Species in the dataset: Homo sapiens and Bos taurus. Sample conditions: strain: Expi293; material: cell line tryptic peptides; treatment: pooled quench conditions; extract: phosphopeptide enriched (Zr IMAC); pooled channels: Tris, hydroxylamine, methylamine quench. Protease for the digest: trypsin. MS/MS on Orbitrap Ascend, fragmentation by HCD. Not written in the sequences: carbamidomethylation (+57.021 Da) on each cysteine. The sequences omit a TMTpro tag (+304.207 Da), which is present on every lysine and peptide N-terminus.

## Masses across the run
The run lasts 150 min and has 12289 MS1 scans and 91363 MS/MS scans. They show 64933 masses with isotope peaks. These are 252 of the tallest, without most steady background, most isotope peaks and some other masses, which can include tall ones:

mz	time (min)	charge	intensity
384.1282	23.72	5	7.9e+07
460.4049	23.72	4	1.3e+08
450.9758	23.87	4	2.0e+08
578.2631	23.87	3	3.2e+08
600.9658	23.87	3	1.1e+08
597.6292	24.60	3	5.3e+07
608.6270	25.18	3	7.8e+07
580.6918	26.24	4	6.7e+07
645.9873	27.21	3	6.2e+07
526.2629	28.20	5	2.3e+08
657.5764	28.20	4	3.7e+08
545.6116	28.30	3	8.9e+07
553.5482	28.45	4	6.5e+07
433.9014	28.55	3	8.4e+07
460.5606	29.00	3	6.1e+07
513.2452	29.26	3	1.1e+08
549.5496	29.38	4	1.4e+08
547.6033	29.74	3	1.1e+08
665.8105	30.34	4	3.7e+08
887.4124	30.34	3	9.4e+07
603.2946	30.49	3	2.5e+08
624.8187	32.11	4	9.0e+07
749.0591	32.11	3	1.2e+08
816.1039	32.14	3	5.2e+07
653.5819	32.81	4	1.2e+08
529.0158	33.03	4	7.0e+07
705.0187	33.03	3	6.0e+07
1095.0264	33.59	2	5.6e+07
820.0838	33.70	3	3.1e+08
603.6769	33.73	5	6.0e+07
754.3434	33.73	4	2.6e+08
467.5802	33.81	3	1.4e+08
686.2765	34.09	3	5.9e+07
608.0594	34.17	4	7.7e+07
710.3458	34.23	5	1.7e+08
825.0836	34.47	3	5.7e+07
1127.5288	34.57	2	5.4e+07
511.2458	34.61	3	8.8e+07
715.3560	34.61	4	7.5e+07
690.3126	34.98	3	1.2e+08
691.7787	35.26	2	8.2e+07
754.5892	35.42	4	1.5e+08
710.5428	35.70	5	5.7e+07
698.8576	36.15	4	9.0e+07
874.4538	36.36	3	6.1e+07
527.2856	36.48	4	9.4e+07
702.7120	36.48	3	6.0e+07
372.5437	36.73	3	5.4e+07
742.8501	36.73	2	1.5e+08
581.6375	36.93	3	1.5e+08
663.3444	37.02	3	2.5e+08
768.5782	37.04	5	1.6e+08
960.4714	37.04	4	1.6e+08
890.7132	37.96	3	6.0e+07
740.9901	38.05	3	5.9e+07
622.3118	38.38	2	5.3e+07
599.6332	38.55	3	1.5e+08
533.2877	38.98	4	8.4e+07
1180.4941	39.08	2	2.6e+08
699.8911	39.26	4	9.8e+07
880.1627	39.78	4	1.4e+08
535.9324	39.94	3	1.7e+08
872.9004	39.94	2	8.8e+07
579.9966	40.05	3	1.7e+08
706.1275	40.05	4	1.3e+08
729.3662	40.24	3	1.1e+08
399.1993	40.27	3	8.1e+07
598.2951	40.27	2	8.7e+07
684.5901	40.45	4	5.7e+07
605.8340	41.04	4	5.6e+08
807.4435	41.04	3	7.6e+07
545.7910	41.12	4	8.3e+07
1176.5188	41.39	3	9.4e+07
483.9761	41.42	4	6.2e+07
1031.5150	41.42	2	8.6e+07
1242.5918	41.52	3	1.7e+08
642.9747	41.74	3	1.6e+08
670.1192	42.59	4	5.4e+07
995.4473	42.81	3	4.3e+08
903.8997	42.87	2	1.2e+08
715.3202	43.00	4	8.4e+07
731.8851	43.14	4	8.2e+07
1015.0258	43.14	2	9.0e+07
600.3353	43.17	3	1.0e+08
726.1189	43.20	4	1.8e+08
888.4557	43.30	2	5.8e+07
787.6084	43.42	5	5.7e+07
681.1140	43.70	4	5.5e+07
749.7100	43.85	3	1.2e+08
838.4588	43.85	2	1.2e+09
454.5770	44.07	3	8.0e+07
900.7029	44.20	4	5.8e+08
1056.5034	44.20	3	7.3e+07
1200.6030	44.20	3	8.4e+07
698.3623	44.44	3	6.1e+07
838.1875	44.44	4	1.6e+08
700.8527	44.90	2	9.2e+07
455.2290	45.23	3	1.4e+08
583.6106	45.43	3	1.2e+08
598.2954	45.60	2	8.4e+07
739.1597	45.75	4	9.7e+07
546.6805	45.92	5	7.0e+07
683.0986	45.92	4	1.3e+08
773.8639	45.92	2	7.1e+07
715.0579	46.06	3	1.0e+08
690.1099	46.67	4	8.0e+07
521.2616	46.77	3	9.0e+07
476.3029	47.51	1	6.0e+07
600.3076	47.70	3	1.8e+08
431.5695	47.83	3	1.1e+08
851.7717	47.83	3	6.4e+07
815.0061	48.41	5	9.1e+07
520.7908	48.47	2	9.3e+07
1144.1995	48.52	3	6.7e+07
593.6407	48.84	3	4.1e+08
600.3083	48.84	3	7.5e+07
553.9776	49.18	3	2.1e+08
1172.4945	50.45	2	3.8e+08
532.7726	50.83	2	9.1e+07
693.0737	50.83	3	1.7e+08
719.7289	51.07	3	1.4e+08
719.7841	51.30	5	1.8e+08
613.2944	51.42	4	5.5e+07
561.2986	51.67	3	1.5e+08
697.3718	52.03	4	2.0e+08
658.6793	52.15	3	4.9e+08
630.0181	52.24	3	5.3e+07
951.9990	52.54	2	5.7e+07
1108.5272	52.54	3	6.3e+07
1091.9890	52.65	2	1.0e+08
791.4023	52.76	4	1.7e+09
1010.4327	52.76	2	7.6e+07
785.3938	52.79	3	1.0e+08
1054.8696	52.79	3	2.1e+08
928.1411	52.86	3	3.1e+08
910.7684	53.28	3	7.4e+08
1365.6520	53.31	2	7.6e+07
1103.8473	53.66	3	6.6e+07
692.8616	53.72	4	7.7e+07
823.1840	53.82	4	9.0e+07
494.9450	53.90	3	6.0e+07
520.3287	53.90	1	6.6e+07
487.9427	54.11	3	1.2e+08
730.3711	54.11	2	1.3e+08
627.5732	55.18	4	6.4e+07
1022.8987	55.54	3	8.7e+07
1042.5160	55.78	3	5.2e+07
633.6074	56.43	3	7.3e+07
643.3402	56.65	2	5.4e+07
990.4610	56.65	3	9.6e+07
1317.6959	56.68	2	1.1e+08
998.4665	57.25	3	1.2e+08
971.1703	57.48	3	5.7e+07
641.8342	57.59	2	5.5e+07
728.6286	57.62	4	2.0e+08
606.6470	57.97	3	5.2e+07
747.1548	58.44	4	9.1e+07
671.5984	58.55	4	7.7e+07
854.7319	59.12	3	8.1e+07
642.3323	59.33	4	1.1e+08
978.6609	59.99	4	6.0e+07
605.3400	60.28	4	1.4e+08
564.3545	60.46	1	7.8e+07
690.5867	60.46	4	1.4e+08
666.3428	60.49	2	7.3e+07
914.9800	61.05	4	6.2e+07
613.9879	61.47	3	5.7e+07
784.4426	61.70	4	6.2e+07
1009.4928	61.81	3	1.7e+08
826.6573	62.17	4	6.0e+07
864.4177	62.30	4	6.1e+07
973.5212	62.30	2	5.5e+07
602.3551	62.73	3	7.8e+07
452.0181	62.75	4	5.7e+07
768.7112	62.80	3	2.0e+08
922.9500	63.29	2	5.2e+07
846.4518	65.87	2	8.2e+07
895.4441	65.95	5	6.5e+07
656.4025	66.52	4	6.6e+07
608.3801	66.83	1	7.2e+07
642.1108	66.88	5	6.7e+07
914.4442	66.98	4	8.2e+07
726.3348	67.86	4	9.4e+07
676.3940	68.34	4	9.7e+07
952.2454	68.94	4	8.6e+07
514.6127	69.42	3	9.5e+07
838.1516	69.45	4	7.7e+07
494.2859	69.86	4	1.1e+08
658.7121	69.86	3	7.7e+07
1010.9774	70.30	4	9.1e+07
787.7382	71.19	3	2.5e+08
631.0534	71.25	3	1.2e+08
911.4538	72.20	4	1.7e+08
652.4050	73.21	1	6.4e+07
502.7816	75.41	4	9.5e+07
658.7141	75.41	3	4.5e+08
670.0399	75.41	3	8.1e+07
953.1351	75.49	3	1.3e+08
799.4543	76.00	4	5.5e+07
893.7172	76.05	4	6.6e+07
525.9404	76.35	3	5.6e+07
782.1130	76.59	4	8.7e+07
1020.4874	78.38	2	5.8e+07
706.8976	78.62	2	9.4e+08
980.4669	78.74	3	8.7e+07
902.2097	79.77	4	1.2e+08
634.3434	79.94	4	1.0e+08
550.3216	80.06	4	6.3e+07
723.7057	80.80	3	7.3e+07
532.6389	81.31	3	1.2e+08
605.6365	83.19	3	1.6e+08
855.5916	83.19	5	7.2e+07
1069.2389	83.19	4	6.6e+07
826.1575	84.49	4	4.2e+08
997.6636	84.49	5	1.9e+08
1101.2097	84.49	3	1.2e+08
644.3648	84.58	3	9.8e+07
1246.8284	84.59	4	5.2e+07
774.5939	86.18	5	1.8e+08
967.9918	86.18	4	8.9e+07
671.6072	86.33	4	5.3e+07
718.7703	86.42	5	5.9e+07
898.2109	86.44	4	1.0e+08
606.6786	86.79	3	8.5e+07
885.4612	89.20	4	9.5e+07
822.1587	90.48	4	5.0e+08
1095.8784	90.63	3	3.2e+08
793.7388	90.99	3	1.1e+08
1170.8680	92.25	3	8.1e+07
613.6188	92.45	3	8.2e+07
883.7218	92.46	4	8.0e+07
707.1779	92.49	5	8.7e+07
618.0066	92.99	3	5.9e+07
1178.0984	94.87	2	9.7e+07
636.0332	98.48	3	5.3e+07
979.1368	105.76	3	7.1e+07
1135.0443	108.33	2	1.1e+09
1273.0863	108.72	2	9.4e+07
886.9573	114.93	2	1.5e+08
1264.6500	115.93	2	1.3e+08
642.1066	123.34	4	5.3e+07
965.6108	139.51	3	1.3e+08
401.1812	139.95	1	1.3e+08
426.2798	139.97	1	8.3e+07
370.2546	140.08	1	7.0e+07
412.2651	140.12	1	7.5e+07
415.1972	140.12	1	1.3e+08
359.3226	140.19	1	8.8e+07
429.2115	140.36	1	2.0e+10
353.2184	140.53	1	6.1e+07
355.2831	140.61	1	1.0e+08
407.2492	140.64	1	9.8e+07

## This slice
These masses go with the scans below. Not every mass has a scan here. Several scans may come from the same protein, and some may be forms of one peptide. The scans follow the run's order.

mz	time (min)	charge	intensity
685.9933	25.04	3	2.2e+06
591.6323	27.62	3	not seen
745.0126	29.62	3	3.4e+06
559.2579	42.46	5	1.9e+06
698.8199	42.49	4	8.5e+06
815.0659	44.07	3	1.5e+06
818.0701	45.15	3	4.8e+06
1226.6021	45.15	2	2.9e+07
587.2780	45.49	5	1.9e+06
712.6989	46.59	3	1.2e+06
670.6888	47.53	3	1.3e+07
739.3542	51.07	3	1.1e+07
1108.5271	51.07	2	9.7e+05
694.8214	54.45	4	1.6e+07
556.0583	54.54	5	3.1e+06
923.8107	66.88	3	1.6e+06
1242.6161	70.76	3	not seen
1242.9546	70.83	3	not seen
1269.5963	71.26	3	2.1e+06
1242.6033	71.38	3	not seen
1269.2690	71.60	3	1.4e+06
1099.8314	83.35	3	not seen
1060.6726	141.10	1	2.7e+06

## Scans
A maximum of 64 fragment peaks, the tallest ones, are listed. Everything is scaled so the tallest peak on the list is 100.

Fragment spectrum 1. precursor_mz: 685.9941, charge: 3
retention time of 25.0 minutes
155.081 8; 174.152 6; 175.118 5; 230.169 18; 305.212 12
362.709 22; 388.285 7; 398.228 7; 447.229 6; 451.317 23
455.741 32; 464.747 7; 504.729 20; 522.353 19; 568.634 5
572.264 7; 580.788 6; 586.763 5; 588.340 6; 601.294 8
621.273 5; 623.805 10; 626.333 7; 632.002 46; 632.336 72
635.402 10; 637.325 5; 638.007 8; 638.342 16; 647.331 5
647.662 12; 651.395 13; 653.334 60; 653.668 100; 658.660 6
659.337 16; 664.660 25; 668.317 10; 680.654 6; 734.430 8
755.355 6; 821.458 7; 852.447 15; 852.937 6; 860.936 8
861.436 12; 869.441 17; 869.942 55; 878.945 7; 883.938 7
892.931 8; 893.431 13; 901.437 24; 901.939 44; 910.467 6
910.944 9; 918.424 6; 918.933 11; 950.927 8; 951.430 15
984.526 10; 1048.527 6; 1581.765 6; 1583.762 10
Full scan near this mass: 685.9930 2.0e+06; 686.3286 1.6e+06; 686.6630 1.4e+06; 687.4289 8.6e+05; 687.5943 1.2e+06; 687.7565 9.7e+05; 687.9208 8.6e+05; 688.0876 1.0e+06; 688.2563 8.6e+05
Peptide candidates:
  HRGS(ph)ADYSM(ox)EAK | 99%
Matched peaks: 305.212 -> cleaved tag, 362.709 -> b4-H3PO4++, 398.228 -> b5-H3PO4++, 451.317 -> y1+, 455.741 -> b6-H3PO4++, 504.729 -> b6++, 522.353 -> y2+, 580.788 -> b8-H3PO4++, 651.395 -> y3+, 653.334 -> p-H3PO4+++, 653.668 -> p-H3PO4+++ isotope, 664.660 -> p-CH4SO+++, 734.430 -> y4-CH4SO+, 821.458 -> y5-CH4SO+, 893.431 -> b5+, 910.467 -> b6-H3PO4+, 984.526 -> y6-CH4SO+, 1048.527 -> y6+

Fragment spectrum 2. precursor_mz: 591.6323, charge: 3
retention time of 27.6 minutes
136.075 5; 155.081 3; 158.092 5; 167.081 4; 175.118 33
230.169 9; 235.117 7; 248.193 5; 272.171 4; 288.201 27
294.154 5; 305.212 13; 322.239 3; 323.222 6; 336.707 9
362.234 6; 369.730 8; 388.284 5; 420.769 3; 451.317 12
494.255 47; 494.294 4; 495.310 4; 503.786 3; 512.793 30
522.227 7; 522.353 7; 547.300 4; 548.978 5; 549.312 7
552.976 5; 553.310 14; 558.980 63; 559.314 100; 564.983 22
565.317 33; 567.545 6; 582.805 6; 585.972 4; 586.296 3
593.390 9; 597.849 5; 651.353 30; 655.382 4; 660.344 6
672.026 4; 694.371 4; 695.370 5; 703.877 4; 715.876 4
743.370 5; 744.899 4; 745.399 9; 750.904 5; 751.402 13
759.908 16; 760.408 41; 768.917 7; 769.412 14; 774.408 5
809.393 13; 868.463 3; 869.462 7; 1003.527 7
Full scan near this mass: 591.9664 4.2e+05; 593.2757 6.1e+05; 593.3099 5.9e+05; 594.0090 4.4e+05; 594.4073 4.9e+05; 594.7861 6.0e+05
Peptide candidates:
  GPGRPVSS(ph)PHELR | 80%
  GPGRPVS(ph)SPHELR | 10%
The doubt is over which residue is modified.
Matched peaks (top candidate): 158.092 -> y1-NH3+, 175.118 -> y1+, 288.201 -> y2+, 305.212 -> cleaved tag, 336.707 -> b4++, 362.234 -> b1+, 512.793 -> b8-H3PO4++, 558.980 -> p-H3PO4+++, 559.314 -> p-H3PO4+++ isotope, 651.353 -> y5+, 655.382 -> b4-NH3+, 694.371 -> b11-H3PO4++, 750.904 -> b12-H3PO4++, 1003.527 -> y9-H3PO4+

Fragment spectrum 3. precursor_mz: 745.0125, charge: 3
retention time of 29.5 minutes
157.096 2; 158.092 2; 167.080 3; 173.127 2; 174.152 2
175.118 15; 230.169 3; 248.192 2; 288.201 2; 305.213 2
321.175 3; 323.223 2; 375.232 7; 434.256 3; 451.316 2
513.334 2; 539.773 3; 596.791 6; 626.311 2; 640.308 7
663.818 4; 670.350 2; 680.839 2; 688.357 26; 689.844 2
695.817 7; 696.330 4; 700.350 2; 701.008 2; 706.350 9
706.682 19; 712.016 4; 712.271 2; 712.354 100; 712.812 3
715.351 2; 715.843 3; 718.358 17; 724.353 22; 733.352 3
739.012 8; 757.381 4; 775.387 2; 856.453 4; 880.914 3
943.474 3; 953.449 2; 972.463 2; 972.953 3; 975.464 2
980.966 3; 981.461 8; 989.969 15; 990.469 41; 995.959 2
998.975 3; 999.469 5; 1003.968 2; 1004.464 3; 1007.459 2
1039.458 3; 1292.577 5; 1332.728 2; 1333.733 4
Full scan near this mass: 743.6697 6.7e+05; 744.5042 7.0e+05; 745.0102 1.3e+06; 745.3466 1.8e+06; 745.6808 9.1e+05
Peptide candidates:
  ERESSANNSVS(ph)PSESLR | 98%
Matched peaks: 158.092 -> y1-NH3+, 175.118 -> y1+, 288.201 -> y2+, 305.213 -> cleaved tag, 375.232 -> y3+, 434.256 -> b1+, 539.773 -> b7++, 596.791 -> b8++, 640.308 -> b9++, 670.350 -> y6-H2O+, 680.839 -> b10-H2O++, 688.357 -> y6+, 689.844 -> b10++, 712.354 -> p-H3PO4+++, 724.353 -> b11-H3PO4++, 739.012 -> p-H2O+++, 757.381 -> y7-H3PO4+, 856.453 -> y8-H3PO4+, 880.914 -> b14-H3PO4++, 943.474 -> y9-H3PO4+, 980.966 -> b16-H3PO4++

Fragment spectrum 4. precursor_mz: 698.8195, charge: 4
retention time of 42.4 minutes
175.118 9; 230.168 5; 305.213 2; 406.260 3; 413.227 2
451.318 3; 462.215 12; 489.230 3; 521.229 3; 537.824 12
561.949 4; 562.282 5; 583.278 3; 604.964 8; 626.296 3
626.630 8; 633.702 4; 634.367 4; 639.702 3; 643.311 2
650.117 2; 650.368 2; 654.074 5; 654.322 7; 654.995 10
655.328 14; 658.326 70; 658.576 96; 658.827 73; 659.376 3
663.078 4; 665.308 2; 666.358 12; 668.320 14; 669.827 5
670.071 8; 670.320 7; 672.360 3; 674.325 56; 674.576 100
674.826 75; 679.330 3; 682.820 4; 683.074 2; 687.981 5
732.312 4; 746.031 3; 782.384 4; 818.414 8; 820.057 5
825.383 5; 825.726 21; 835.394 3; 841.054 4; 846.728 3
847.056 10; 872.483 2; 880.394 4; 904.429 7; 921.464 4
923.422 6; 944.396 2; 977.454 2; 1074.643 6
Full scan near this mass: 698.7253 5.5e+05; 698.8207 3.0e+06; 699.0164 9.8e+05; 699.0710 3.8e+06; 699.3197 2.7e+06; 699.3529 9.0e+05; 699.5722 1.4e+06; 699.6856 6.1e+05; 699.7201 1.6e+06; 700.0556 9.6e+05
Peptide candidates:
  TLDS(ph)DEERPRPAPPDWSHM(ox)R | 90%
Matched peaks: 175.118 -> y1+, 305.213 -> cleaved tag, 406.260 -> b1+, 489.230 -> y8-CH4SO++, 521.229 -> y8++, 583.278 -> y14+++, 626.296 -> y15+++, 634.367 -> b3+, 668.320 -> y5-CH4SO+, 674.325 -> p-H3PO4++++, 674.576 -> p-H3PO4++++ isotope, 674.826 -> p-H3PO4++++ 2nd isotope, 682.820 -> p-CH4SO++++, 683.074 -> p-CH4SO++++ isotope, 732.312 -> y5+, 818.414 -> b5-H3PO4+, 880.394 -> y7-CH4SO+, 944.396 -> y7+, 977.454 -> y8-CH4SO+

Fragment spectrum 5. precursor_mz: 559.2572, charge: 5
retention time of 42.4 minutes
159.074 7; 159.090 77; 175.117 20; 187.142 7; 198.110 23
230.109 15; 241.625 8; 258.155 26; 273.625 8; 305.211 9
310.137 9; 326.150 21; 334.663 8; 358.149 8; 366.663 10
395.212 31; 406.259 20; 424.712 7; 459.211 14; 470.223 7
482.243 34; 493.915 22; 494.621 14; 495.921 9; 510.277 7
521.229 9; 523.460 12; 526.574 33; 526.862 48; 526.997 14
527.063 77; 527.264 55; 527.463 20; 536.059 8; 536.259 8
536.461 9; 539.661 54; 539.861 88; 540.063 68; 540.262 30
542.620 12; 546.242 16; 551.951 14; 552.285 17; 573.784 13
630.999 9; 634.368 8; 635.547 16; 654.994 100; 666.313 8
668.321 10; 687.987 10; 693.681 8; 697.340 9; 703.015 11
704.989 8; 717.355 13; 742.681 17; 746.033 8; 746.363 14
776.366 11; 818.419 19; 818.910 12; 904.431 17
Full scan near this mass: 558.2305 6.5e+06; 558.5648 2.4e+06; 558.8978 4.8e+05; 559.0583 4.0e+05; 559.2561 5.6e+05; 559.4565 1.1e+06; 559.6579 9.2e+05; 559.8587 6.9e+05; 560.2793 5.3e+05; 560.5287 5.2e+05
The same neutral mass as scan 4, in a different charge state and at about the same time. The peaks in common include scan 4's b1+, b3+, y1+ and y8++.
Peptide candidates:
  TLDS(ph)DEERPRPAPPDWSHM(ox)R | 90%
Matched peaks: 159.090 -> imm. W, 175.117 -> y1+, 198.110 -> y3-CH4SO++, 230.109 -> y3++, 241.625 -> y4-CH4SO++, 258.155 -> y2-CH4SO+, 273.625 -> y4++, 305.211 -> cleaved tag, 310.137 -> internal PPD, 334.663 -> y5-CH4SO++, 358.149 -> y5-NH3++, 366.663 -> y5++, 395.212 -> y3-CH4SO+, 406.259 -> b1+, 459.211 -> y3+, 482.243 -> y4-CH4SO+, 521.229 -> y8++, 539.661 -> p-H3PO4^5, 539.861 -> p-H3PO4^5 isotope, 540.063 -> p-H3PO4^5 2nd isotope, 540.262 -> p-H3PO4^5 3rd isotope, 546.242 -> y4+, 634.368 -> b3+, 668.321 -> y5-CH4SO+, 818.419 -> b5-H3PO4+

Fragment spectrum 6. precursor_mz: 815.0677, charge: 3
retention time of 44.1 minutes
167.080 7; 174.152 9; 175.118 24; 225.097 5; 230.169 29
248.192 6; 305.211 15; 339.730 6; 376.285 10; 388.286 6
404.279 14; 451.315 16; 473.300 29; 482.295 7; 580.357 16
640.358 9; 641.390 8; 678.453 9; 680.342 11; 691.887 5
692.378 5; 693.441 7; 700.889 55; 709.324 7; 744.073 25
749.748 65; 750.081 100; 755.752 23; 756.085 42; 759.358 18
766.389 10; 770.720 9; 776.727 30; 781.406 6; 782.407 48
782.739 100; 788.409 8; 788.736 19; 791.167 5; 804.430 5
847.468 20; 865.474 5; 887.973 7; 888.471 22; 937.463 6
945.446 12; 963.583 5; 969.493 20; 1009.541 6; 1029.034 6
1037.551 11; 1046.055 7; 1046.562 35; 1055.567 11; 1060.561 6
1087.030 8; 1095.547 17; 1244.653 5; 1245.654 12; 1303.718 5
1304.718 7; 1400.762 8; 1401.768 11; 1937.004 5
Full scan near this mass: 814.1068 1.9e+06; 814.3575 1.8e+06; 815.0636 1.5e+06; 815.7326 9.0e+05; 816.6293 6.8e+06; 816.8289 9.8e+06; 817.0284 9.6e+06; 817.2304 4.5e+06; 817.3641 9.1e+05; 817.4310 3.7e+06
Peptide candidates:
  VS(ph)PAHS(ph)PPENGLDKAR | 99%
Matched peaks: 175.118 -> y1+, 305.211 -> cleaved tag, 339.730 -> y3++, 376.285 -> a1+, 404.279 -> b1+, 473.300 -> b2-H3PO4+, 482.295 -> y6++, 641.390 -> b4-H3PO4+, 678.453 -> y3+, 691.887 -> y10-H2O++, 692.378 -> y10-NH3++, 700.889 -> y10++, 782.407 -> p-H3PO4+++, 782.739 -> p-H3PO4+++ isotope, 887.973 -> y14-H3PO4++, 945.446 -> b6-H3PO4+, 963.583 -> y6+, 1303.718 -> y9+, 1304.718 -> y9+ isotope, 1400.762 -> y10+, 1401.768 -> y10+ isotope

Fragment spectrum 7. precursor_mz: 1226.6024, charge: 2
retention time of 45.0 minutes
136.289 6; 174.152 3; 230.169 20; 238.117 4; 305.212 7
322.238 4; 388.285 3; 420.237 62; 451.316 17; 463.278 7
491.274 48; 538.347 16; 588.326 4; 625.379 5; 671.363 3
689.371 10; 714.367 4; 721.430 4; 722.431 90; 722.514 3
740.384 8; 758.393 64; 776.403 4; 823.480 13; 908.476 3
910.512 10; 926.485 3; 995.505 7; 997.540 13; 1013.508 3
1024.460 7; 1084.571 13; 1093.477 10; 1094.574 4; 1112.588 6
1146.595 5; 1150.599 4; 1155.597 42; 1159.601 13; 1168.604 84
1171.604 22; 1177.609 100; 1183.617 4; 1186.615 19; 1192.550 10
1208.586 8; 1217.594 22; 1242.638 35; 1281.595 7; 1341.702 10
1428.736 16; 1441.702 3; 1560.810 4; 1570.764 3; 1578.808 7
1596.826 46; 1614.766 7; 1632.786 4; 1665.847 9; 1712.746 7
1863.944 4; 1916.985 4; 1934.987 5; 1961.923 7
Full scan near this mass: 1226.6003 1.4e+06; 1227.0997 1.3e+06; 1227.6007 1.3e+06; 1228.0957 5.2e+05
Peptide candidates:
  DAPTS(ph)PASVASSSSTPSSK | 99%
Matched peaks: 305.212 -> cleaved tag, 420.237 -> b1+, 451.316 -> y1+, 463.278 -> a2+, 491.274 -> b2+, 538.347 -> y2+, 588.326 -> b3+, 625.379 -> y3+, 671.363 -> y11++, 689.371 -> b4+, 722.431 -> y4+, 758.393 -> b5-H3PO4+, 823.480 -> y5+, 910.512 -> y6+, 926.485 -> b7-H3PO4+, 997.540 -> y7+, 1013.508 -> b8-H3PO4+, 1024.460 -> b7+, 1084.571 -> y8+, 1093.477 -> b8-H2O+, 1112.588 -> b9-H3PO4+, 1171.604 -> y9+, 1177.609 -> p-H3PO4++, 1183.617 -> b10-H3PO4+, 1192.550 -> b9-H2O+, 1217.594 -> p-H2O++, 1242.638 -> y10+, 1281.595 -> b10+, 1341.702 -> y11+, 1428.736 -> y12+, 1578.808 -> y14-H2O+, 1596.826 -> y14+, 1632.786 -> b15-H3PO4+, 1665.847 -> y15-H3PO4+, 1712.746 -> b15-H2O+, 1863.944 -> y17-H3PO4+, 1934.987 -> y18-H3PO4+, 1961.923 -> y17+

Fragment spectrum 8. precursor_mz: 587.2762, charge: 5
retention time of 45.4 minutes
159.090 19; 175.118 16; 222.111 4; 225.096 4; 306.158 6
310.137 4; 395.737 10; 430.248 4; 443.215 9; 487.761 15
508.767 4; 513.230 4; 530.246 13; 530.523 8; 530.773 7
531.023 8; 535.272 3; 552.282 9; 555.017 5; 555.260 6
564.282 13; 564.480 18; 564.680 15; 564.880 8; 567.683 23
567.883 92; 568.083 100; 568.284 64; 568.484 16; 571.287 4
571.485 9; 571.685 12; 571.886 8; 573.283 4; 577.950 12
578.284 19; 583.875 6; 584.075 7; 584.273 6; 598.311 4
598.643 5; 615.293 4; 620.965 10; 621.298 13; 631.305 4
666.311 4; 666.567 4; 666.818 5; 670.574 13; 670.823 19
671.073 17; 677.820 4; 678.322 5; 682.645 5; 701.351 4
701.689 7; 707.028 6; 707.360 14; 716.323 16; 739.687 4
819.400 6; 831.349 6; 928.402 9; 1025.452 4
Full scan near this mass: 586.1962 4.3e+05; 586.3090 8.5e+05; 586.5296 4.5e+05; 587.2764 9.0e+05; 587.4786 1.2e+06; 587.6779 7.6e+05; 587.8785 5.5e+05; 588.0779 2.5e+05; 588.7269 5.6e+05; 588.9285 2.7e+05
Peptide candidates:
  RTLDS(ph)DEERPRPAPPDWSHMR | 90%
  RT(ph)LDSDEERPRPAPPDWSHMR | 5%
The doubt is over which residue is modified.
Matched peaks (top candidate): 159.090 -> imm. W, 175.118 -> y1+, 222.111 -> y3++, 306.158 -> y2+, 310.137 -> y7+++, 395.737 -> b4++, 430.248 -> b5-H3PO4++, 443.215 -> y3+, 487.761 -> b6-H3PO4++, 513.230 -> y8++, 530.246 -> y4+, 552.282 -> b7-H3PO4++, 567.683 -> p-H3PO4^5, 577.950 -> y14+++, 578.284 -> y14+++ isotope, 583.875 -> p-NH3^5, 584.075 -> p-NH3^5 isotope, 584.273 -> p-NH3^5 2nd isotope, 620.965 -> y15+++, 621.298 -> y15+++ isotope, 701.351 -> b15+++, 701.689 -> b15+++ isotope, 716.323 -> y5+, 739.687 -> b16+++, 831.349 -> y6+, 928.402 -> y7+, 1025.452 -> y8+

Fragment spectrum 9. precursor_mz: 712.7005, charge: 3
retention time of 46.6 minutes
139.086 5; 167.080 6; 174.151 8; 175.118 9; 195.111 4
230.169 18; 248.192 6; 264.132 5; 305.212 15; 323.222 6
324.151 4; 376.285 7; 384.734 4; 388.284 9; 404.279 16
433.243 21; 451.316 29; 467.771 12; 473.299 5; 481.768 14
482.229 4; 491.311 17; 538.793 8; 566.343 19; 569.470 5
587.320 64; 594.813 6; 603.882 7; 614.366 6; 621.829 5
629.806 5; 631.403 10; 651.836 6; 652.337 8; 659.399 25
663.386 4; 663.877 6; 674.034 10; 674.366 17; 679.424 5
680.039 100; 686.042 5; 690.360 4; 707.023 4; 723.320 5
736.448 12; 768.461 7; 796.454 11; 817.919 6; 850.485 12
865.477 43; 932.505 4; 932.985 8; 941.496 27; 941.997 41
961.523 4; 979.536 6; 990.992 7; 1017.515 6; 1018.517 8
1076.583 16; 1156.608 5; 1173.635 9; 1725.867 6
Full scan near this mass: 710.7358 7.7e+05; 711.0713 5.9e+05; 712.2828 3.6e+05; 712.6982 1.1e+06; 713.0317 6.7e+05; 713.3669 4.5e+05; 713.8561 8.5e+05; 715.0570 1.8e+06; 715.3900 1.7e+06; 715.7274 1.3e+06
Peptide candidates:
  VSPAHS(ph)PPENGLDK | 99%
Matched peaks: 195.111 -> internal PP, 305.212 -> cleaved tag, 324.151 -> internal PPE, 376.285 -> a1+, 404.279 -> b1+, 433.243 -> b6-H3PO4++, 451.316 -> y1+, 473.299 -> b2-H2O+, 481.768 -> b7-H3PO4++, 482.229 -> b6++, 491.311 -> b2+, 538.793 -> y7++, 566.343 -> y2+, 587.320 -> y8++, 594.813 -> b9-H3PO4++, 621.829 -> y9-H3PO4++, 631.403 -> a4+, 651.836 -> b10-H3PO4++, 652.337 -> b10-H3PO4++ isotope, 659.399 -> b4+, 679.424 -> y3+, 680.039 -> p-H3PO4+++, 690.360 -> y10-H3PO4++, 707.023 -> p-NH3+++, 736.448 -> y4+, 768.461 -> a5+, 796.454 -> b5+, 817.919 -> y13-H3PO4++, 850.485 -> y5+, 865.477 -> b6-H3PO4+, 961.523 -> y6-H2O+, 979.536 -> y6+, 1076.583 -> y7+, 1156.608 -> y8-NH3+, 1173.635 -> y8+

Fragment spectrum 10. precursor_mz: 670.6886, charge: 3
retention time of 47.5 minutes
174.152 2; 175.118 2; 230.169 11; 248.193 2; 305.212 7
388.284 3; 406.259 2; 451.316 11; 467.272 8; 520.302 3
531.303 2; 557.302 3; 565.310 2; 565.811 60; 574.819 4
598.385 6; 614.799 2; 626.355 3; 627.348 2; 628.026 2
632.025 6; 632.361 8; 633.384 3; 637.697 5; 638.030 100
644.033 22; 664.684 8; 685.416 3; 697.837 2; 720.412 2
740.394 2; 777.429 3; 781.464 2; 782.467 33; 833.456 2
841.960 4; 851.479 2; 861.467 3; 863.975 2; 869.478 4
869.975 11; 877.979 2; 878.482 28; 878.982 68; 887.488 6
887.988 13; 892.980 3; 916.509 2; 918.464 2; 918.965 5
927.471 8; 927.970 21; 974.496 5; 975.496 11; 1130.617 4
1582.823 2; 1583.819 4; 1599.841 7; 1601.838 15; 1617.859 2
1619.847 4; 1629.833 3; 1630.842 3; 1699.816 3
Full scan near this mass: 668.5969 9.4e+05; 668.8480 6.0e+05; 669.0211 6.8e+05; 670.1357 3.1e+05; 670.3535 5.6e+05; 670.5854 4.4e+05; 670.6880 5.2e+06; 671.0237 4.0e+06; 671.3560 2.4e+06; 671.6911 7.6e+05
Peptide candidates:
  TNLSGRQS(ph)PSFK | 99%
Matched peaks: 305.212 -> cleaved tag, 406.259 -> b1+, 451.316 -> y1+, 467.272 -> b6++, 520.302 -> b2+, 531.303 -> b7++, 565.811 -> b8-H3PO4++, 598.385 -> y2+, 614.799 -> b8++, 633.384 -> b3+, 638.030 -> p-H3PO4+++, 664.684 -> p-H2O+++, 685.416 -> y3+, 697.837 -> b10-H2O++, 720.412 -> b4+, 777.429 -> b5+, 782.467 -> y4+, 916.509 -> b6-NH3+, 1130.617 -> b8-H3PO4+

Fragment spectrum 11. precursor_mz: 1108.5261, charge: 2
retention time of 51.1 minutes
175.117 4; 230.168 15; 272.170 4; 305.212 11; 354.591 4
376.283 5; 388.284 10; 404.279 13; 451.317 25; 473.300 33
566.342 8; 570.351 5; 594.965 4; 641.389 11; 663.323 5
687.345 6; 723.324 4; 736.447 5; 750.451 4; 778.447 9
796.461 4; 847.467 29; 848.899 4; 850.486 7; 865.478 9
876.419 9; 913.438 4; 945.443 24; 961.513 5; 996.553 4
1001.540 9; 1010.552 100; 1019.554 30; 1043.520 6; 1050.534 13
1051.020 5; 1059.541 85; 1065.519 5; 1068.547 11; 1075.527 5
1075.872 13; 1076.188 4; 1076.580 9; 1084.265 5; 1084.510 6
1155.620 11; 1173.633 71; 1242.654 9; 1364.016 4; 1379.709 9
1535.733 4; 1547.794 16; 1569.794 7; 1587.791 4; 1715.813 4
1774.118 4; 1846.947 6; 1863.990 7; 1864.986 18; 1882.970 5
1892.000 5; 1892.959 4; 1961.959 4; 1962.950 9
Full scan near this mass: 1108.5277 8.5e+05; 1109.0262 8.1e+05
Relative to scan 9, this peptide measures about 79.96 Da heavier. Shared peaks include scan 9's b1+, y1+, y2+, y4+, y5+, y7+ and y8+. Shifted by that mass: scan 9's b5+ to 876.419.
Peptide candidates:
  VS(ph)PAHS(ph)PPENGLDK | 99%
Matched peaks: 305.212 -> cleaved tag, 376.283 -> a1+, 404.279 -> b1+, 451.317 -> y1+, 473.300 -> b2-H3PO4+, 566.342 -> y2+, 570.351 -> b3-H3PO4+, 641.389 -> b4-H3PO4+, 736.447 -> y4+, 778.447 -> b5-H3PO4+, 850.486 -> y5+, 876.419 -> b5+, 945.443 -> b6-H3PO4+, 961.513 -> y6-H2O+, 1059.541 -> p-H3PO4++, 1076.580 -> y7+, 1155.620 -> y8-H2O+, 1173.633 -> y8+, 1242.654 -> y9-H3PO4+, 1379.709 -> y10-H3PO4+, 1547.794 -> y12-H3PO4+

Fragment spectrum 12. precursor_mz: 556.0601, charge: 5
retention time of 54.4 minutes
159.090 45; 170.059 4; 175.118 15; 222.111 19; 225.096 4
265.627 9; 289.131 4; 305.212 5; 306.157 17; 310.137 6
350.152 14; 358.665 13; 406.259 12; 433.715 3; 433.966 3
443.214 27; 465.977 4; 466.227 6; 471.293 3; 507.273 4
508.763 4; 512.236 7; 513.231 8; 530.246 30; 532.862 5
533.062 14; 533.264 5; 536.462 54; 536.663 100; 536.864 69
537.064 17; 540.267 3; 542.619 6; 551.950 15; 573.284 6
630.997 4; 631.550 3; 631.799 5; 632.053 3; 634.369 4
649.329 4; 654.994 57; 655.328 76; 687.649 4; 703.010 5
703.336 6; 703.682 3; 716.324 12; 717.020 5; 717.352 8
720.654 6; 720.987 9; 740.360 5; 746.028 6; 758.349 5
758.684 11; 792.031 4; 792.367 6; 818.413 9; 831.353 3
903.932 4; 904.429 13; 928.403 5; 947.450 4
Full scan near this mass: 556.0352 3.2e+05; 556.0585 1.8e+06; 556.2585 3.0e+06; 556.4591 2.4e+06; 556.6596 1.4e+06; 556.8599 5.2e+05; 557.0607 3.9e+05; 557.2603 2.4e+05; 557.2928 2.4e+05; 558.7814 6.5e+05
Compared with scan 4, the neutral mass is about 15.98 Da lighter. Shared peaks include scan 4's b1+, b3+ and y1+. Shifted by that mass, divided by the ion's charge: scan 4's y5+ to 716.324, y7+ to 928.403, y8++ to 513.231.
Peptide candidates:
  TLDS(ph)DEERPRPAPPDWSHMR | 99%
Matched peaks: 159.090 -> imm. W, 175.118 -> y1+, 222.111 -> y3++, 265.627 -> y4++, 289.131 -> y2-NH3+, 305.212 -> cleaved tag, 306.157 -> y2+, 310.137 -> y7+++, 350.152 -> y5-NH3++, 358.665 -> y5++, 406.259 -> b1+, 443.214 -> y3+, 512.236 -> y4-H2O+, 513.231 -> y8++, 530.246 -> y4+, 536.462 -> p-H3PO4^5, 536.663 -> p-H3PO4^5 isotope, 536.864 -> p-H3PO4^5 2nd isotope, 537.064 -> p-H3PO4^5 3rd isotope, 634.369 -> b3+, 687.649 -> b15+++, 716.324 -> y5+, 792.367 -> b10++, 818.413 -> b5-H3PO4+, 831.353 -> y6+, 928.403 -> y7+, 947.450 -> b6-H3PO4+

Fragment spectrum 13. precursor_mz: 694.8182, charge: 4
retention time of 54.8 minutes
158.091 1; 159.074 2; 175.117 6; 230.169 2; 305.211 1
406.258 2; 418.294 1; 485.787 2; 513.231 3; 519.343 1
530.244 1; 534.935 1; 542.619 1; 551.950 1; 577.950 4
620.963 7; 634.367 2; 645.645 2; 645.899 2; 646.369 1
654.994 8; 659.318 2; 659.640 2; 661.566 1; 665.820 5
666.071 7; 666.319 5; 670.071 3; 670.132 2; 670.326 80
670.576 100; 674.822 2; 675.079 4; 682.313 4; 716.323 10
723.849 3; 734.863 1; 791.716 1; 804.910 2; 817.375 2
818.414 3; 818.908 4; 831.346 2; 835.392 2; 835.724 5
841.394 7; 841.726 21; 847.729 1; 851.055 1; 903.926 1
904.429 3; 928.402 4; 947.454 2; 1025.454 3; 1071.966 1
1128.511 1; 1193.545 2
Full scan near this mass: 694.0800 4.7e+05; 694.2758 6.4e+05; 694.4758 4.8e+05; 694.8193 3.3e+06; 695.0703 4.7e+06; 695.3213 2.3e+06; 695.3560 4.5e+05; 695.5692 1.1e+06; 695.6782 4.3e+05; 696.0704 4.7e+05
The same neutral mass as scan 12, at another charge and at about the same time. Recurring here: that scan's b1+, b3+, y1+, y4+, y5+, y6+, y7+ and y8++.
Peptide candidates:
  TLDS(ph)DEERPRPAPPDWSHMR | 99%
Matched peaks: 158.091 -> y1-NH3+, 175.117 -> y1+, 305.211 -> cleaved tag, 406.258 -> b1+, 513.231 -> y8++, 519.343 -> b2+, 530.244 -> y4+, 534.935 -> y13+++, 577.950 -> y14+++, 620.963 -> y15+++, 634.367 -> b3+, 666.319 -> y11-H2O++, 670.326 -> p-H3PO4++++, 670.576 -> p-H3PO4++++ isotope, 716.323 -> y5+, 723.849 -> y12++, 818.414 -> b5-H3PO4+, 831.346 -> y6+, 928.402 -> y7+, 947.454 -> b6-H3PO4+, 1025.454 -> y8+, 1193.545 -> y10+

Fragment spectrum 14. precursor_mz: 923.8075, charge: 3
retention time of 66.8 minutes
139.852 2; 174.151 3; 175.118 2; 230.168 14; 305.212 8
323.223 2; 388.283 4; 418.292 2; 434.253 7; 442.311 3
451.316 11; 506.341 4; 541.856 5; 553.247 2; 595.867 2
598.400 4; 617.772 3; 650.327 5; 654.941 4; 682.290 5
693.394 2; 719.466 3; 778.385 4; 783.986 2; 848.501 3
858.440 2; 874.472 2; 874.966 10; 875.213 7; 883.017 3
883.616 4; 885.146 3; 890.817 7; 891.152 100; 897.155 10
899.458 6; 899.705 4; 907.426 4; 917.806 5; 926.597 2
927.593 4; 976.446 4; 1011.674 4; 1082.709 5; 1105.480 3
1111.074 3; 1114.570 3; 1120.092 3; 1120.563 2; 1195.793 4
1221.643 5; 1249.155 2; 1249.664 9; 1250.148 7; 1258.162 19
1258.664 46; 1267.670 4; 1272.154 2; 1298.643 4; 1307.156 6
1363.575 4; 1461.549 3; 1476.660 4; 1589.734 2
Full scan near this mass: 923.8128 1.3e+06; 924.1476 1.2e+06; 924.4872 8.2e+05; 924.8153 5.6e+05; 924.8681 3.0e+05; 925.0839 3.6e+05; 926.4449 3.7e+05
Peptide candidates:
  ESEQES(ph)EEEILAQKK | 99%
Matched peaks: 305.212 -> cleaved tag, 434.253 -> b1+, 442.311 -> y2++, 451.316 -> y1+, 506.341 -> y3++, 541.856 -> y4++, 598.400 -> y5++, 650.327 -> b3+, 654.941 -> y6++, 719.466 -> y7++, 778.385 -> b4+, 783.986 -> y8++, 848.501 -> y9++, 883.017 -> y10-H3PO4++, 883.616 -> y2+, 891.152 -> p-H3PO4+++, 907.426 -> b5+, 917.806 -> p-H2O+++, 976.446 -> b6-H3PO4+, 1011.674 -> y3+, 1082.709 -> y4+, 1105.480 -> b7-H3PO4+, 1111.074 -> b14-H3PO4++, 1195.793 -> y5+, 1363.575 -> b9-H3PO4+, 1461.549 -> b9+, 1476.660 -> b10-H3PO4+, 1589.734 -> b11-H3PO4+

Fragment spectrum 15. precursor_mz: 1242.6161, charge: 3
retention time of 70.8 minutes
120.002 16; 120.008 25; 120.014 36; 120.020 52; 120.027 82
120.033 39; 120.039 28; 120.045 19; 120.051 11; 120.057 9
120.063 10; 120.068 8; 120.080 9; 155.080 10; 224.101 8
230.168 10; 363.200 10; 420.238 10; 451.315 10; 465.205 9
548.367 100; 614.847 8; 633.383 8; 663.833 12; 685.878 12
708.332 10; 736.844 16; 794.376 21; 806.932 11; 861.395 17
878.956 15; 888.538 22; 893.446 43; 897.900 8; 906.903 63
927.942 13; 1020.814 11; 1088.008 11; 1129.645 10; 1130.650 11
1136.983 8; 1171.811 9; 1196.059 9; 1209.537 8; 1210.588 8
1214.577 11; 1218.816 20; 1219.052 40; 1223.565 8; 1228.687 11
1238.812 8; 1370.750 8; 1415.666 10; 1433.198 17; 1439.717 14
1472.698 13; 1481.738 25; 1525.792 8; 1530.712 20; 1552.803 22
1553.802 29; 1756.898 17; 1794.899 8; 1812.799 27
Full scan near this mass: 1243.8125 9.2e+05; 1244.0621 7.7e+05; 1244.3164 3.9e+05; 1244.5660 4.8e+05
Peptide candidates:
  TNLTSQSSTTNLPGSPGS(ph)PGSPGSPGSPGSVPK | 30%
  TNLTSQSSTTNLPGS(ph)PGSPGSPGSPGSPGSVPK | 30%
  TNLTSQSSTTNLPGSPGSPGS(ph)PGSPGSPGSVPK | 30%
The doubt is over which residue is modified.
Matched peaks (top candidate): 451.315 -> y1+, 548.367 -> y2+, 633.383 -> b3+, 685.878 -> y12++, 888.538 -> y6+, 1129.645 -> y9+, 1130.650 -> y9+ isotope, 1370.750 -> y12+, 1439.717 -> b11+, 1552.803 -> b12+, 1553.802 -> b12+ isotope

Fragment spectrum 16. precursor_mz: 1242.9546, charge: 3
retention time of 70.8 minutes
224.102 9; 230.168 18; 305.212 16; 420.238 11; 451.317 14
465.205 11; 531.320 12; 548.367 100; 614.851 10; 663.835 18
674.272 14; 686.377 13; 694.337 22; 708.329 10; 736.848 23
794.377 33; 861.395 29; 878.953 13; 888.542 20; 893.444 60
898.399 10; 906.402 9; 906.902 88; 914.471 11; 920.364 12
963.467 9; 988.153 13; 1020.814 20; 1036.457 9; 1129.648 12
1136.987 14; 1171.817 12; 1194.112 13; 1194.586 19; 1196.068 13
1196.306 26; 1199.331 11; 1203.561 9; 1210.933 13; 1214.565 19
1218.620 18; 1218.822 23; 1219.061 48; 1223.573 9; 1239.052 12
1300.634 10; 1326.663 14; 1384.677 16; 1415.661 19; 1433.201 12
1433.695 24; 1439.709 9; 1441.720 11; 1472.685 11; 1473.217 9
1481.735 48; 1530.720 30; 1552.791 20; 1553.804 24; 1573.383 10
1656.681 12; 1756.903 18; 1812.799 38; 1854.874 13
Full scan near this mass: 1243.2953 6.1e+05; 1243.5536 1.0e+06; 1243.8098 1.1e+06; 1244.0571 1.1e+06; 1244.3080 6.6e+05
Peptide candidates:
  TNLTSQSSTTNLPGSPGSPGSPGS(ph)PGSPGSVPK picked at isotope +1 | 15%
  TNLTSQSSTTNLPGSPGSPGS(ph)PGSPGSPGSVPK picked at isotope +1 | 10%
  TNLTSQSSTTNLPGSPGS(ph)PGSPGSPGSPGSVPK picked at isotope +1 | 10%
  TNLTSQSSTTNLPGS(ph)PGSPGSPGSPGSPGSVPK picked at isotope +1 | 10%
  anything else | 55%
The doubt is over which residue is modified.
Matched peaks (top candidate): 305.212 -> cleaved tag, 451.317 -> y1+, 548.367 -> y2+, 888.542 -> y6+, 1129.648 -> y9+, 1433.695 -> y12-NH3+, 1439.709 -> b11+, 1552.791 -> b12+, 1553.804 -> b12+ isotope

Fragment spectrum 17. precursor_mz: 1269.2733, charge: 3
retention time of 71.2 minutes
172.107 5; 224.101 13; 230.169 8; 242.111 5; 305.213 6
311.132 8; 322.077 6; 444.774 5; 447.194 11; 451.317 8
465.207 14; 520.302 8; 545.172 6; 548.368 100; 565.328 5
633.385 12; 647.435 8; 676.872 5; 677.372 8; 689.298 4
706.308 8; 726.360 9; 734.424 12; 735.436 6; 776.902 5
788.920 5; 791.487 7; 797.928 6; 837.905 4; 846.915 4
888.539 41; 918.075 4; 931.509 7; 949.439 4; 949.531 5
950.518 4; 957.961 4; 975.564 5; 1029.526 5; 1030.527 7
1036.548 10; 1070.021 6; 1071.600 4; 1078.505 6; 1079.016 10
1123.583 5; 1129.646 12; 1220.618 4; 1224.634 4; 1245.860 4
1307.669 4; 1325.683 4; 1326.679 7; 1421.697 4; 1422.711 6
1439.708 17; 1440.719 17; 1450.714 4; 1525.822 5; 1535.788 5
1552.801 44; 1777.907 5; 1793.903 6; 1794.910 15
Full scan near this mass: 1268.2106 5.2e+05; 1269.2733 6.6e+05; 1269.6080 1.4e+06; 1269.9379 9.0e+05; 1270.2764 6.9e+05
Peptide candidates:
  TNLTSQSSTTNLPGSPGSPGS(ph)PGS(ph)PGSPGSVPK | 60%
  TNLTSQSSTTNLPGSPGS(ph)PGSPGS(ph)PGSPGSVPK | 35%
The doubt is over which residue is modified.
Matched peaks (top candidate): 224.101 -> internal PGS-H2O, 242.111 -> internal PGS, 305.213 -> cleaved tag, 322.077 -> internal PGS(ph), 444.774 -> y6++, 451.317 -> y1+, 520.302 -> b2+, 548.368 -> y2+, 565.328 -> y9++, 633.385 -> b3+, 647.435 -> y3+, 676.872 -> y12-H3PO4++, 677.372 -> y12-H3PO4++ isotope, 734.424 -> b4+, 791.487 -> y5+, 888.539 -> y6+, 931.509 -> b6-H2O+, 949.531 -> b6+, 957.961 -> y18-H3PO4++, 975.564 -> y7+, 1036.548 -> b7+, 1078.505 -> y21-H3PO4++, 1079.016 -> y21-H3PO4++ isotope, 1123.583 -> b8+, 1129.646 -> y9+, 1224.634 -> b9+, 1307.669 -> b10-H2O+, 1325.683 -> b10+, 1326.679 -> b10+ isotope, 1421.697 -> b11-H2O+, 1422.711 -> b11-H2O+ isotope, 1439.708 -> b11+, 1440.719 -> b11+ isotope, 1450.714 -> y12+, 1535.788 -> b12-NH3+, 1552.801 -> b12+, 1793.903 -> b15+

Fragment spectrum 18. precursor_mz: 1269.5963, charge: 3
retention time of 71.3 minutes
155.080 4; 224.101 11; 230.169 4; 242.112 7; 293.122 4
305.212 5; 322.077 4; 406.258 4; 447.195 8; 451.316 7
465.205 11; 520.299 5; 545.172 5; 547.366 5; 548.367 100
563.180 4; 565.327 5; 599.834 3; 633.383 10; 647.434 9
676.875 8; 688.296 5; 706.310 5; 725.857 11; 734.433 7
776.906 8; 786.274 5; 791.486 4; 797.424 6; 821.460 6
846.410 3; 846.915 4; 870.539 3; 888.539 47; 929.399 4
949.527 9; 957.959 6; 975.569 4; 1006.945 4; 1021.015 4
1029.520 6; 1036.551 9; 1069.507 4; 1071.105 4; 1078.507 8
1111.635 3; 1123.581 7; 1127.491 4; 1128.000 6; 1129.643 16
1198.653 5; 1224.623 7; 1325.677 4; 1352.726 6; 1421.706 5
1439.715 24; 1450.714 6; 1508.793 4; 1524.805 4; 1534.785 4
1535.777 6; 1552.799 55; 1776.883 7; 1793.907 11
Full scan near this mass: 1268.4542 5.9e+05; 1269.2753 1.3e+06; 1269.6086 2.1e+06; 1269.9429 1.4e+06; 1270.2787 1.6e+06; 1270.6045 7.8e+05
Peptide candidates:
  TNLTSQSSTTNLPGSPGS(ph)PGSPGS(ph)PGSPGSVPK picked at isotope +1 | 95%
Matched peaks: 155.080 -> internal PG, 224.101 -> internal PGS-H2O, 242.112 -> internal PGS, 305.212 -> cleaved tag, 322.077 -> internal PGS(ph), 406.258 -> b1+, 451.316 -> y1+, 520.299 -> b2+, 548.367 -> y2+, 563.180 -> internal PGSPGS(ph), 565.327 -> y9++, 599.834 -> y10-H3PO4++, 633.383 -> b3+, 647.434 -> y3+, 676.875 -> y12-H3PO4++, 725.857 -> y12++, 734.433 -> b4+, 791.486 -> y5+, 797.424 -> y15-H3PO4++, 821.460 -> b5+, 846.410 -> y15++, 846.915 -> y15++ isotope, 888.539 -> y6+, 957.959 -> y18-H3PO4++, 975.569 -> y7+, 1006.945 -> y18++, 1036.551 -> b7+, 1078.507 -> y21-H3PO4++, 1111.635 -> y9-H2O+, 1123.581 -> b8+, 1127.491 -> y21++, 1128.000 -> y21++ isotope, 1129.643 -> y9+, 1198.653 -> y10-H3PO4+, 1224.623 -> b9+, 1325.677 -> b10+, 1352.726 -> y12-H3PO4+, 1421.706 -> b11-H2O+, 1439.715 -> b11+, 1450.714 -> y12+, 1524.805 -> a12+, 1534.785 -> b12-H2O+, 1535.777 -> b12-NH3+, 1552.799 -> b12+, 1776.883 -> b15-NH3+, 1793.907 -> b15+

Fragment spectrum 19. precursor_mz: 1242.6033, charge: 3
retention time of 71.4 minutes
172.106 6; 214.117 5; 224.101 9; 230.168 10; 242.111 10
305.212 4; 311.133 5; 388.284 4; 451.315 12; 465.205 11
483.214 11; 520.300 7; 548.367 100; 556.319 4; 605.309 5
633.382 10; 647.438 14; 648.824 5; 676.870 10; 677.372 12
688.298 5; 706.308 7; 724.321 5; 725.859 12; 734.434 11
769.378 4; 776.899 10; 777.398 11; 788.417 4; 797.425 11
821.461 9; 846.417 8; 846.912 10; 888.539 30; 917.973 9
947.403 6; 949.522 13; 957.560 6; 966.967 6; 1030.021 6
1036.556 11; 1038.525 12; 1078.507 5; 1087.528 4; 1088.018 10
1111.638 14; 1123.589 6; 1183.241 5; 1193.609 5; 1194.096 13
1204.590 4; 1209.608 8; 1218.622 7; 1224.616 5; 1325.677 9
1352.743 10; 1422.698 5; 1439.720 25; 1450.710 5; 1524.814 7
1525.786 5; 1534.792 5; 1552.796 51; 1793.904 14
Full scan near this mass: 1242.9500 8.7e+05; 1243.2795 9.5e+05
Peptide candidates:
  TNLTSQSSTTNLPGSPGSPGSPGSPGS(ph)PGSVPK | 99%
Matched peaks: 224.101 -> internal PGS-H2O, 242.111 -> internal PGS, 305.212 -> cleaved tag, 451.315 -> y1+, 483.214 -> internal PGSPGS, 520.300 -> b2+, 548.367 -> y2+, 556.319 -> y9-H3PO4++, 605.309 -> y9++, 633.382 -> b3+, 647.438 -> y3+, 648.824 -> y10++, 676.870 -> y12-H3PO4++, 677.372 -> y12-H3PO4++ isotope, 725.859 -> y12++, 734.434 -> b4+, 769.378 -> y13++, 797.425 -> y15-H3PO4++, 821.461 -> b5+, 846.417 -> y15++, 846.912 -> y15++ isotope, 888.539 -> y6+, 917.973 -> y18-H3PO4++, 949.522 -> b6+, 957.560 -> y7-H3PO4+, 966.967 -> y18++, 1036.556 -> b7+, 1078.507 -> y21-H2O++, 1087.528 -> y21++, 1111.638 -> y9-H3PO4+, 1123.589 -> b8+, 1209.608 -> y9+, 1224.616 -> b9+, 1325.677 -> b10+, 1352.743 -> y12-H3PO4+, 1422.698 -> b11-NH3+, 1439.720 -> b11+, 1450.710 -> y12+, 1524.814 -> a12+, 1534.792 -> b12-H2O+, 1552.796 -> b12+, 1793.904 -> b15+

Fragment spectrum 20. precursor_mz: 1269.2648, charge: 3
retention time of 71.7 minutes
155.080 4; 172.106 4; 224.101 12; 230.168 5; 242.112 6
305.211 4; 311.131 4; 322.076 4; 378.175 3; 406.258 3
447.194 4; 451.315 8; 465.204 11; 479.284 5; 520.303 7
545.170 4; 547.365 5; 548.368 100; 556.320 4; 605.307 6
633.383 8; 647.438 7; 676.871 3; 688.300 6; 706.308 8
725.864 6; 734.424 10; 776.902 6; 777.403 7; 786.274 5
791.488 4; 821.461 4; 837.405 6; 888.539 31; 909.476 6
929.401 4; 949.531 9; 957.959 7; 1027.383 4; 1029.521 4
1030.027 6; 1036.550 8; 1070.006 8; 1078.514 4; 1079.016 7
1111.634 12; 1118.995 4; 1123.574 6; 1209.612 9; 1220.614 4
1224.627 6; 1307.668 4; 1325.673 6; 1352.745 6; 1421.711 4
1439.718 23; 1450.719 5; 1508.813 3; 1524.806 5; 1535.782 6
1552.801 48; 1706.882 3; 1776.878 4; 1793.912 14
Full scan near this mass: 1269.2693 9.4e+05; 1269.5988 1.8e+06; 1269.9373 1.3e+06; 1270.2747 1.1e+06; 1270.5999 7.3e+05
Relative to scan 19, the neutral mass is about 79.98 Da heavier. Shared peaks include that scan's y1+, y2+, y3+, y6+, y9+, y9++, y12+ and y12++.
Peptide candidates:
  TNLTSQSSTTNLPGSPGSPGS(ph)PGSPGS(ph)PGSVPK | 85%
  TNLTSQSSTTNLPGSPGS(ph)PGSPGSPGS(ph)PGSVPK | 10%
The doubt is over which residue is modified.
Matched peaks (top candidate): 155.080 -> internal PG, 224.101 -> internal PGS-H2O, 242.112 -> internal PGS, 305.211 -> cleaved tag, 322.076 -> internal PGS(ph), 406.258 -> b1+, 451.315 -> y1+, 479.284 -> y7-H3PO4++, 520.303 -> b2+, 548.368 -> y2+, 556.320 -> y9-H3PO4++, 605.307 -> y9++, 633.383 -> b3+, 647.438 -> y3+, 676.871 -> y12-H3PO4++, 725.864 -> y12++, 734.424 -> b4+, 791.488 -> y5+, 821.461 -> b5+, 837.405 -> y15-H3PO4++, 888.539 -> y6+, 949.531 -> b6+, 957.959 -> y18-H3PO4++, 1036.550 -> b7+, 1078.514 -> y21-H3PO4++, 1079.016 -> y21-H3PO4++ isotope, 1111.634 -> y9-H3PO4+, 1118.995 -> y21-NH3++, 1123.574 -> b8+, 1209.612 -> y9+, 1224.627 -> b9+, 1307.668 -> b10-H2O+, 1325.673 -> b10+, 1352.745 -> y12-H3PO4+, 1421.711 -> b11-H2O+, 1439.718 -> b11+, 1450.719 -> y12+, 1524.806 -> a12+, 1535.782 -> b12-NH3+, 1552.801 -> b12+, 1706.882 -> b14+, 1776.878 -> b15-NH3+, 1793.912 -> b15+

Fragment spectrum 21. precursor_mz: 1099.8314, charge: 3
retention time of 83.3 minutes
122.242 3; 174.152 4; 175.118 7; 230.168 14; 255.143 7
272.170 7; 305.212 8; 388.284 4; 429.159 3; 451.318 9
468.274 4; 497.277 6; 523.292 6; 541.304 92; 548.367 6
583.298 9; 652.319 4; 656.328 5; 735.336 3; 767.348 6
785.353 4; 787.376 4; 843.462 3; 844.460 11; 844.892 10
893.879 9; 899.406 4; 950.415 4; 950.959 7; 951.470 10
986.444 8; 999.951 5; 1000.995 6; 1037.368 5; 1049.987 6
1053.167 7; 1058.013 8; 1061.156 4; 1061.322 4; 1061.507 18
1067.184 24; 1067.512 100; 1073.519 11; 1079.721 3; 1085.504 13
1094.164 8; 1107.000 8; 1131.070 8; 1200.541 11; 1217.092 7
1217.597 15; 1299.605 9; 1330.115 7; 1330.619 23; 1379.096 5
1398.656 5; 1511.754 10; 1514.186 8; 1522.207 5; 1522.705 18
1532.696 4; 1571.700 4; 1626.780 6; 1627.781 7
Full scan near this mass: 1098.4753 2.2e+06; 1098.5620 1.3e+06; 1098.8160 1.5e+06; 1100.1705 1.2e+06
Peptide candidates:
  YDS(ph)DGDKSDDLVVDVSNEDPATPR | 99%
Matched peaks: 175.118 -> y1+, 255.143 -> y2-NH3+, 272.170 -> y2+, 305.212 -> cleaved tag, 468.274 -> b1+, 523.292 -> y5-H2O+, 541.304 -> y5+, 583.298 -> b2+, 652.319 -> b3-H3PO4+, 656.328 -> y6+, 735.336 -> b7++, 767.348 -> b4-H3PO4+, 787.376 -> b9-H3PO4++, 844.892 -> b10-H3PO4++, 893.879 -> b10++, 899.406 -> y8+, 950.415 -> b11++, 950.959 -> b12-H3PO4++, 986.444 -> y9+, 999.951 -> b12++, 1037.368 -> b6+, 1058.013 -> b14-H3PO4++, 1067.184 -> p-H3PO4+++, 1085.504 -> y10+, 1094.164 -> p-NH3+++, 1107.000 -> b14++, 1131.070 -> y18++, 1200.541 -> y11+, 1217.092 -> y20++, 1217.597 -> y20++ isotope, 1299.605 -> y12+, 1330.115 -> b19-H3PO4++, 1379.096 -> b19++, 1511.754 -> y14+, 1626.780 -> y15+, 1627.781 -> y15+ isotope

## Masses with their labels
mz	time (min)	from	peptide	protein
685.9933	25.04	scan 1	HRGS(ph)ADYSM(ox)EAK	TLE3
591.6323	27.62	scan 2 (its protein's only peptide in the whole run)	GPGRPVSS(ph)PHELR (site uncertain)	SPTY2D1 (rests on one peptide)
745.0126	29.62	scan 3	ERESSANNSVS(ph)PSESLR	TLE3
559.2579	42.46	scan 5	TLDS(ph)DEERPRPAPPDWSHM(ox)R	HIRIP3
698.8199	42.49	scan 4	TLDS(ph)DEERPRPAPPDWSHM(ox)R	HIRIP3
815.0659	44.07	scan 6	VS(ph)PAHS(ph)PPENGLDKAR	TLE3
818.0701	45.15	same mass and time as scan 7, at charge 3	DAPTS(ph)PASVASSSSTPSSK	TLE3
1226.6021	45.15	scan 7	DAPTS(ph)PASVASSSSTPSSK	TLE3
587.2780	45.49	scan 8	RTLDS(ph)DEERPRPAPPDWSHMR (site uncertain)	HIRIP3
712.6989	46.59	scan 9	VSPAHS(ph)PPENGLDK	TLE3
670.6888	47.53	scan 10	TNLSGRQS(ph)PSFK	PPP4R3A
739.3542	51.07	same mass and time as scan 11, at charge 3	VS(ph)PAHS(ph)PPENGLDK	TLE3
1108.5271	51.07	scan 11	VS(ph)PAHS(ph)PPENGLDK	TLE3
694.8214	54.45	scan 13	TLDS(ph)DEERPRPAPPDWSHMR	HIRIP3
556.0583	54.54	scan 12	TLDS(ph)DEERPRPAPPDWSHMR	HIRIP3
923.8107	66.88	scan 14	ESEQES(ph)EEEILAQKK	HIRIP3
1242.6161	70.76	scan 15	TNLTSQSSTTNLPGSPGS(ph)PGSPGSPGSPGSVPK (site uncertain)	PPP4R3A
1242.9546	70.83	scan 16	TNLTSQSSTTNLPGSPGSPGSPGS(ph)PGSPGSVPK picked at isotope +1 (only a guess)	PPP4R3A, if the peptide is right
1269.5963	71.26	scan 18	TNLTSQSSTTNLPGSPGS(ph)PGSPGS(ph)PGSPGSVPK picked at isotope +1	PPP4R3A
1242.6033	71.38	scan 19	TNLTSQSSTTNLPGSPGSPGSPGSPGS(ph)PGSVPK	PPP4R3A
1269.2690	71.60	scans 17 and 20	TNLTSQSSTTNLPGSPGSPGS(ph)PGSPGS(ph)PGSVPK (site uncertain)	PPP4R3A
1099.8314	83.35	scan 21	YDS(ph)DGDKSDDLVVDVSNEDPATPR	TLE3
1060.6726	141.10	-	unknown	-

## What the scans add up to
- Scans 1, 3, 6, 7, 9, 11 and 21: 6 peptides of Transducin-like enhancer protein 3 (TLE3, Q04726). These scans cover residues 193-209, 214-225, 238-277 and 282-300 of its 772 residues.
- Scans 4, 5, 8, 12, 13 and 14: 3 peptides of HIRA-interacting protein 3 (HIRIP3, Q9BW71). These scans cover residues 222-236 and 526-546 of its 556 residues.
- Scans 10, 15, 17, 18, 19 and 20: 2 peptides of Serine/threonine-protein phosphatase 4 regulatory subunit 3A (PPP4R3A, Q6IN85). These scans cover residues 734-745 and 754-786 of its 833 residues. Scan 16 may belong here too.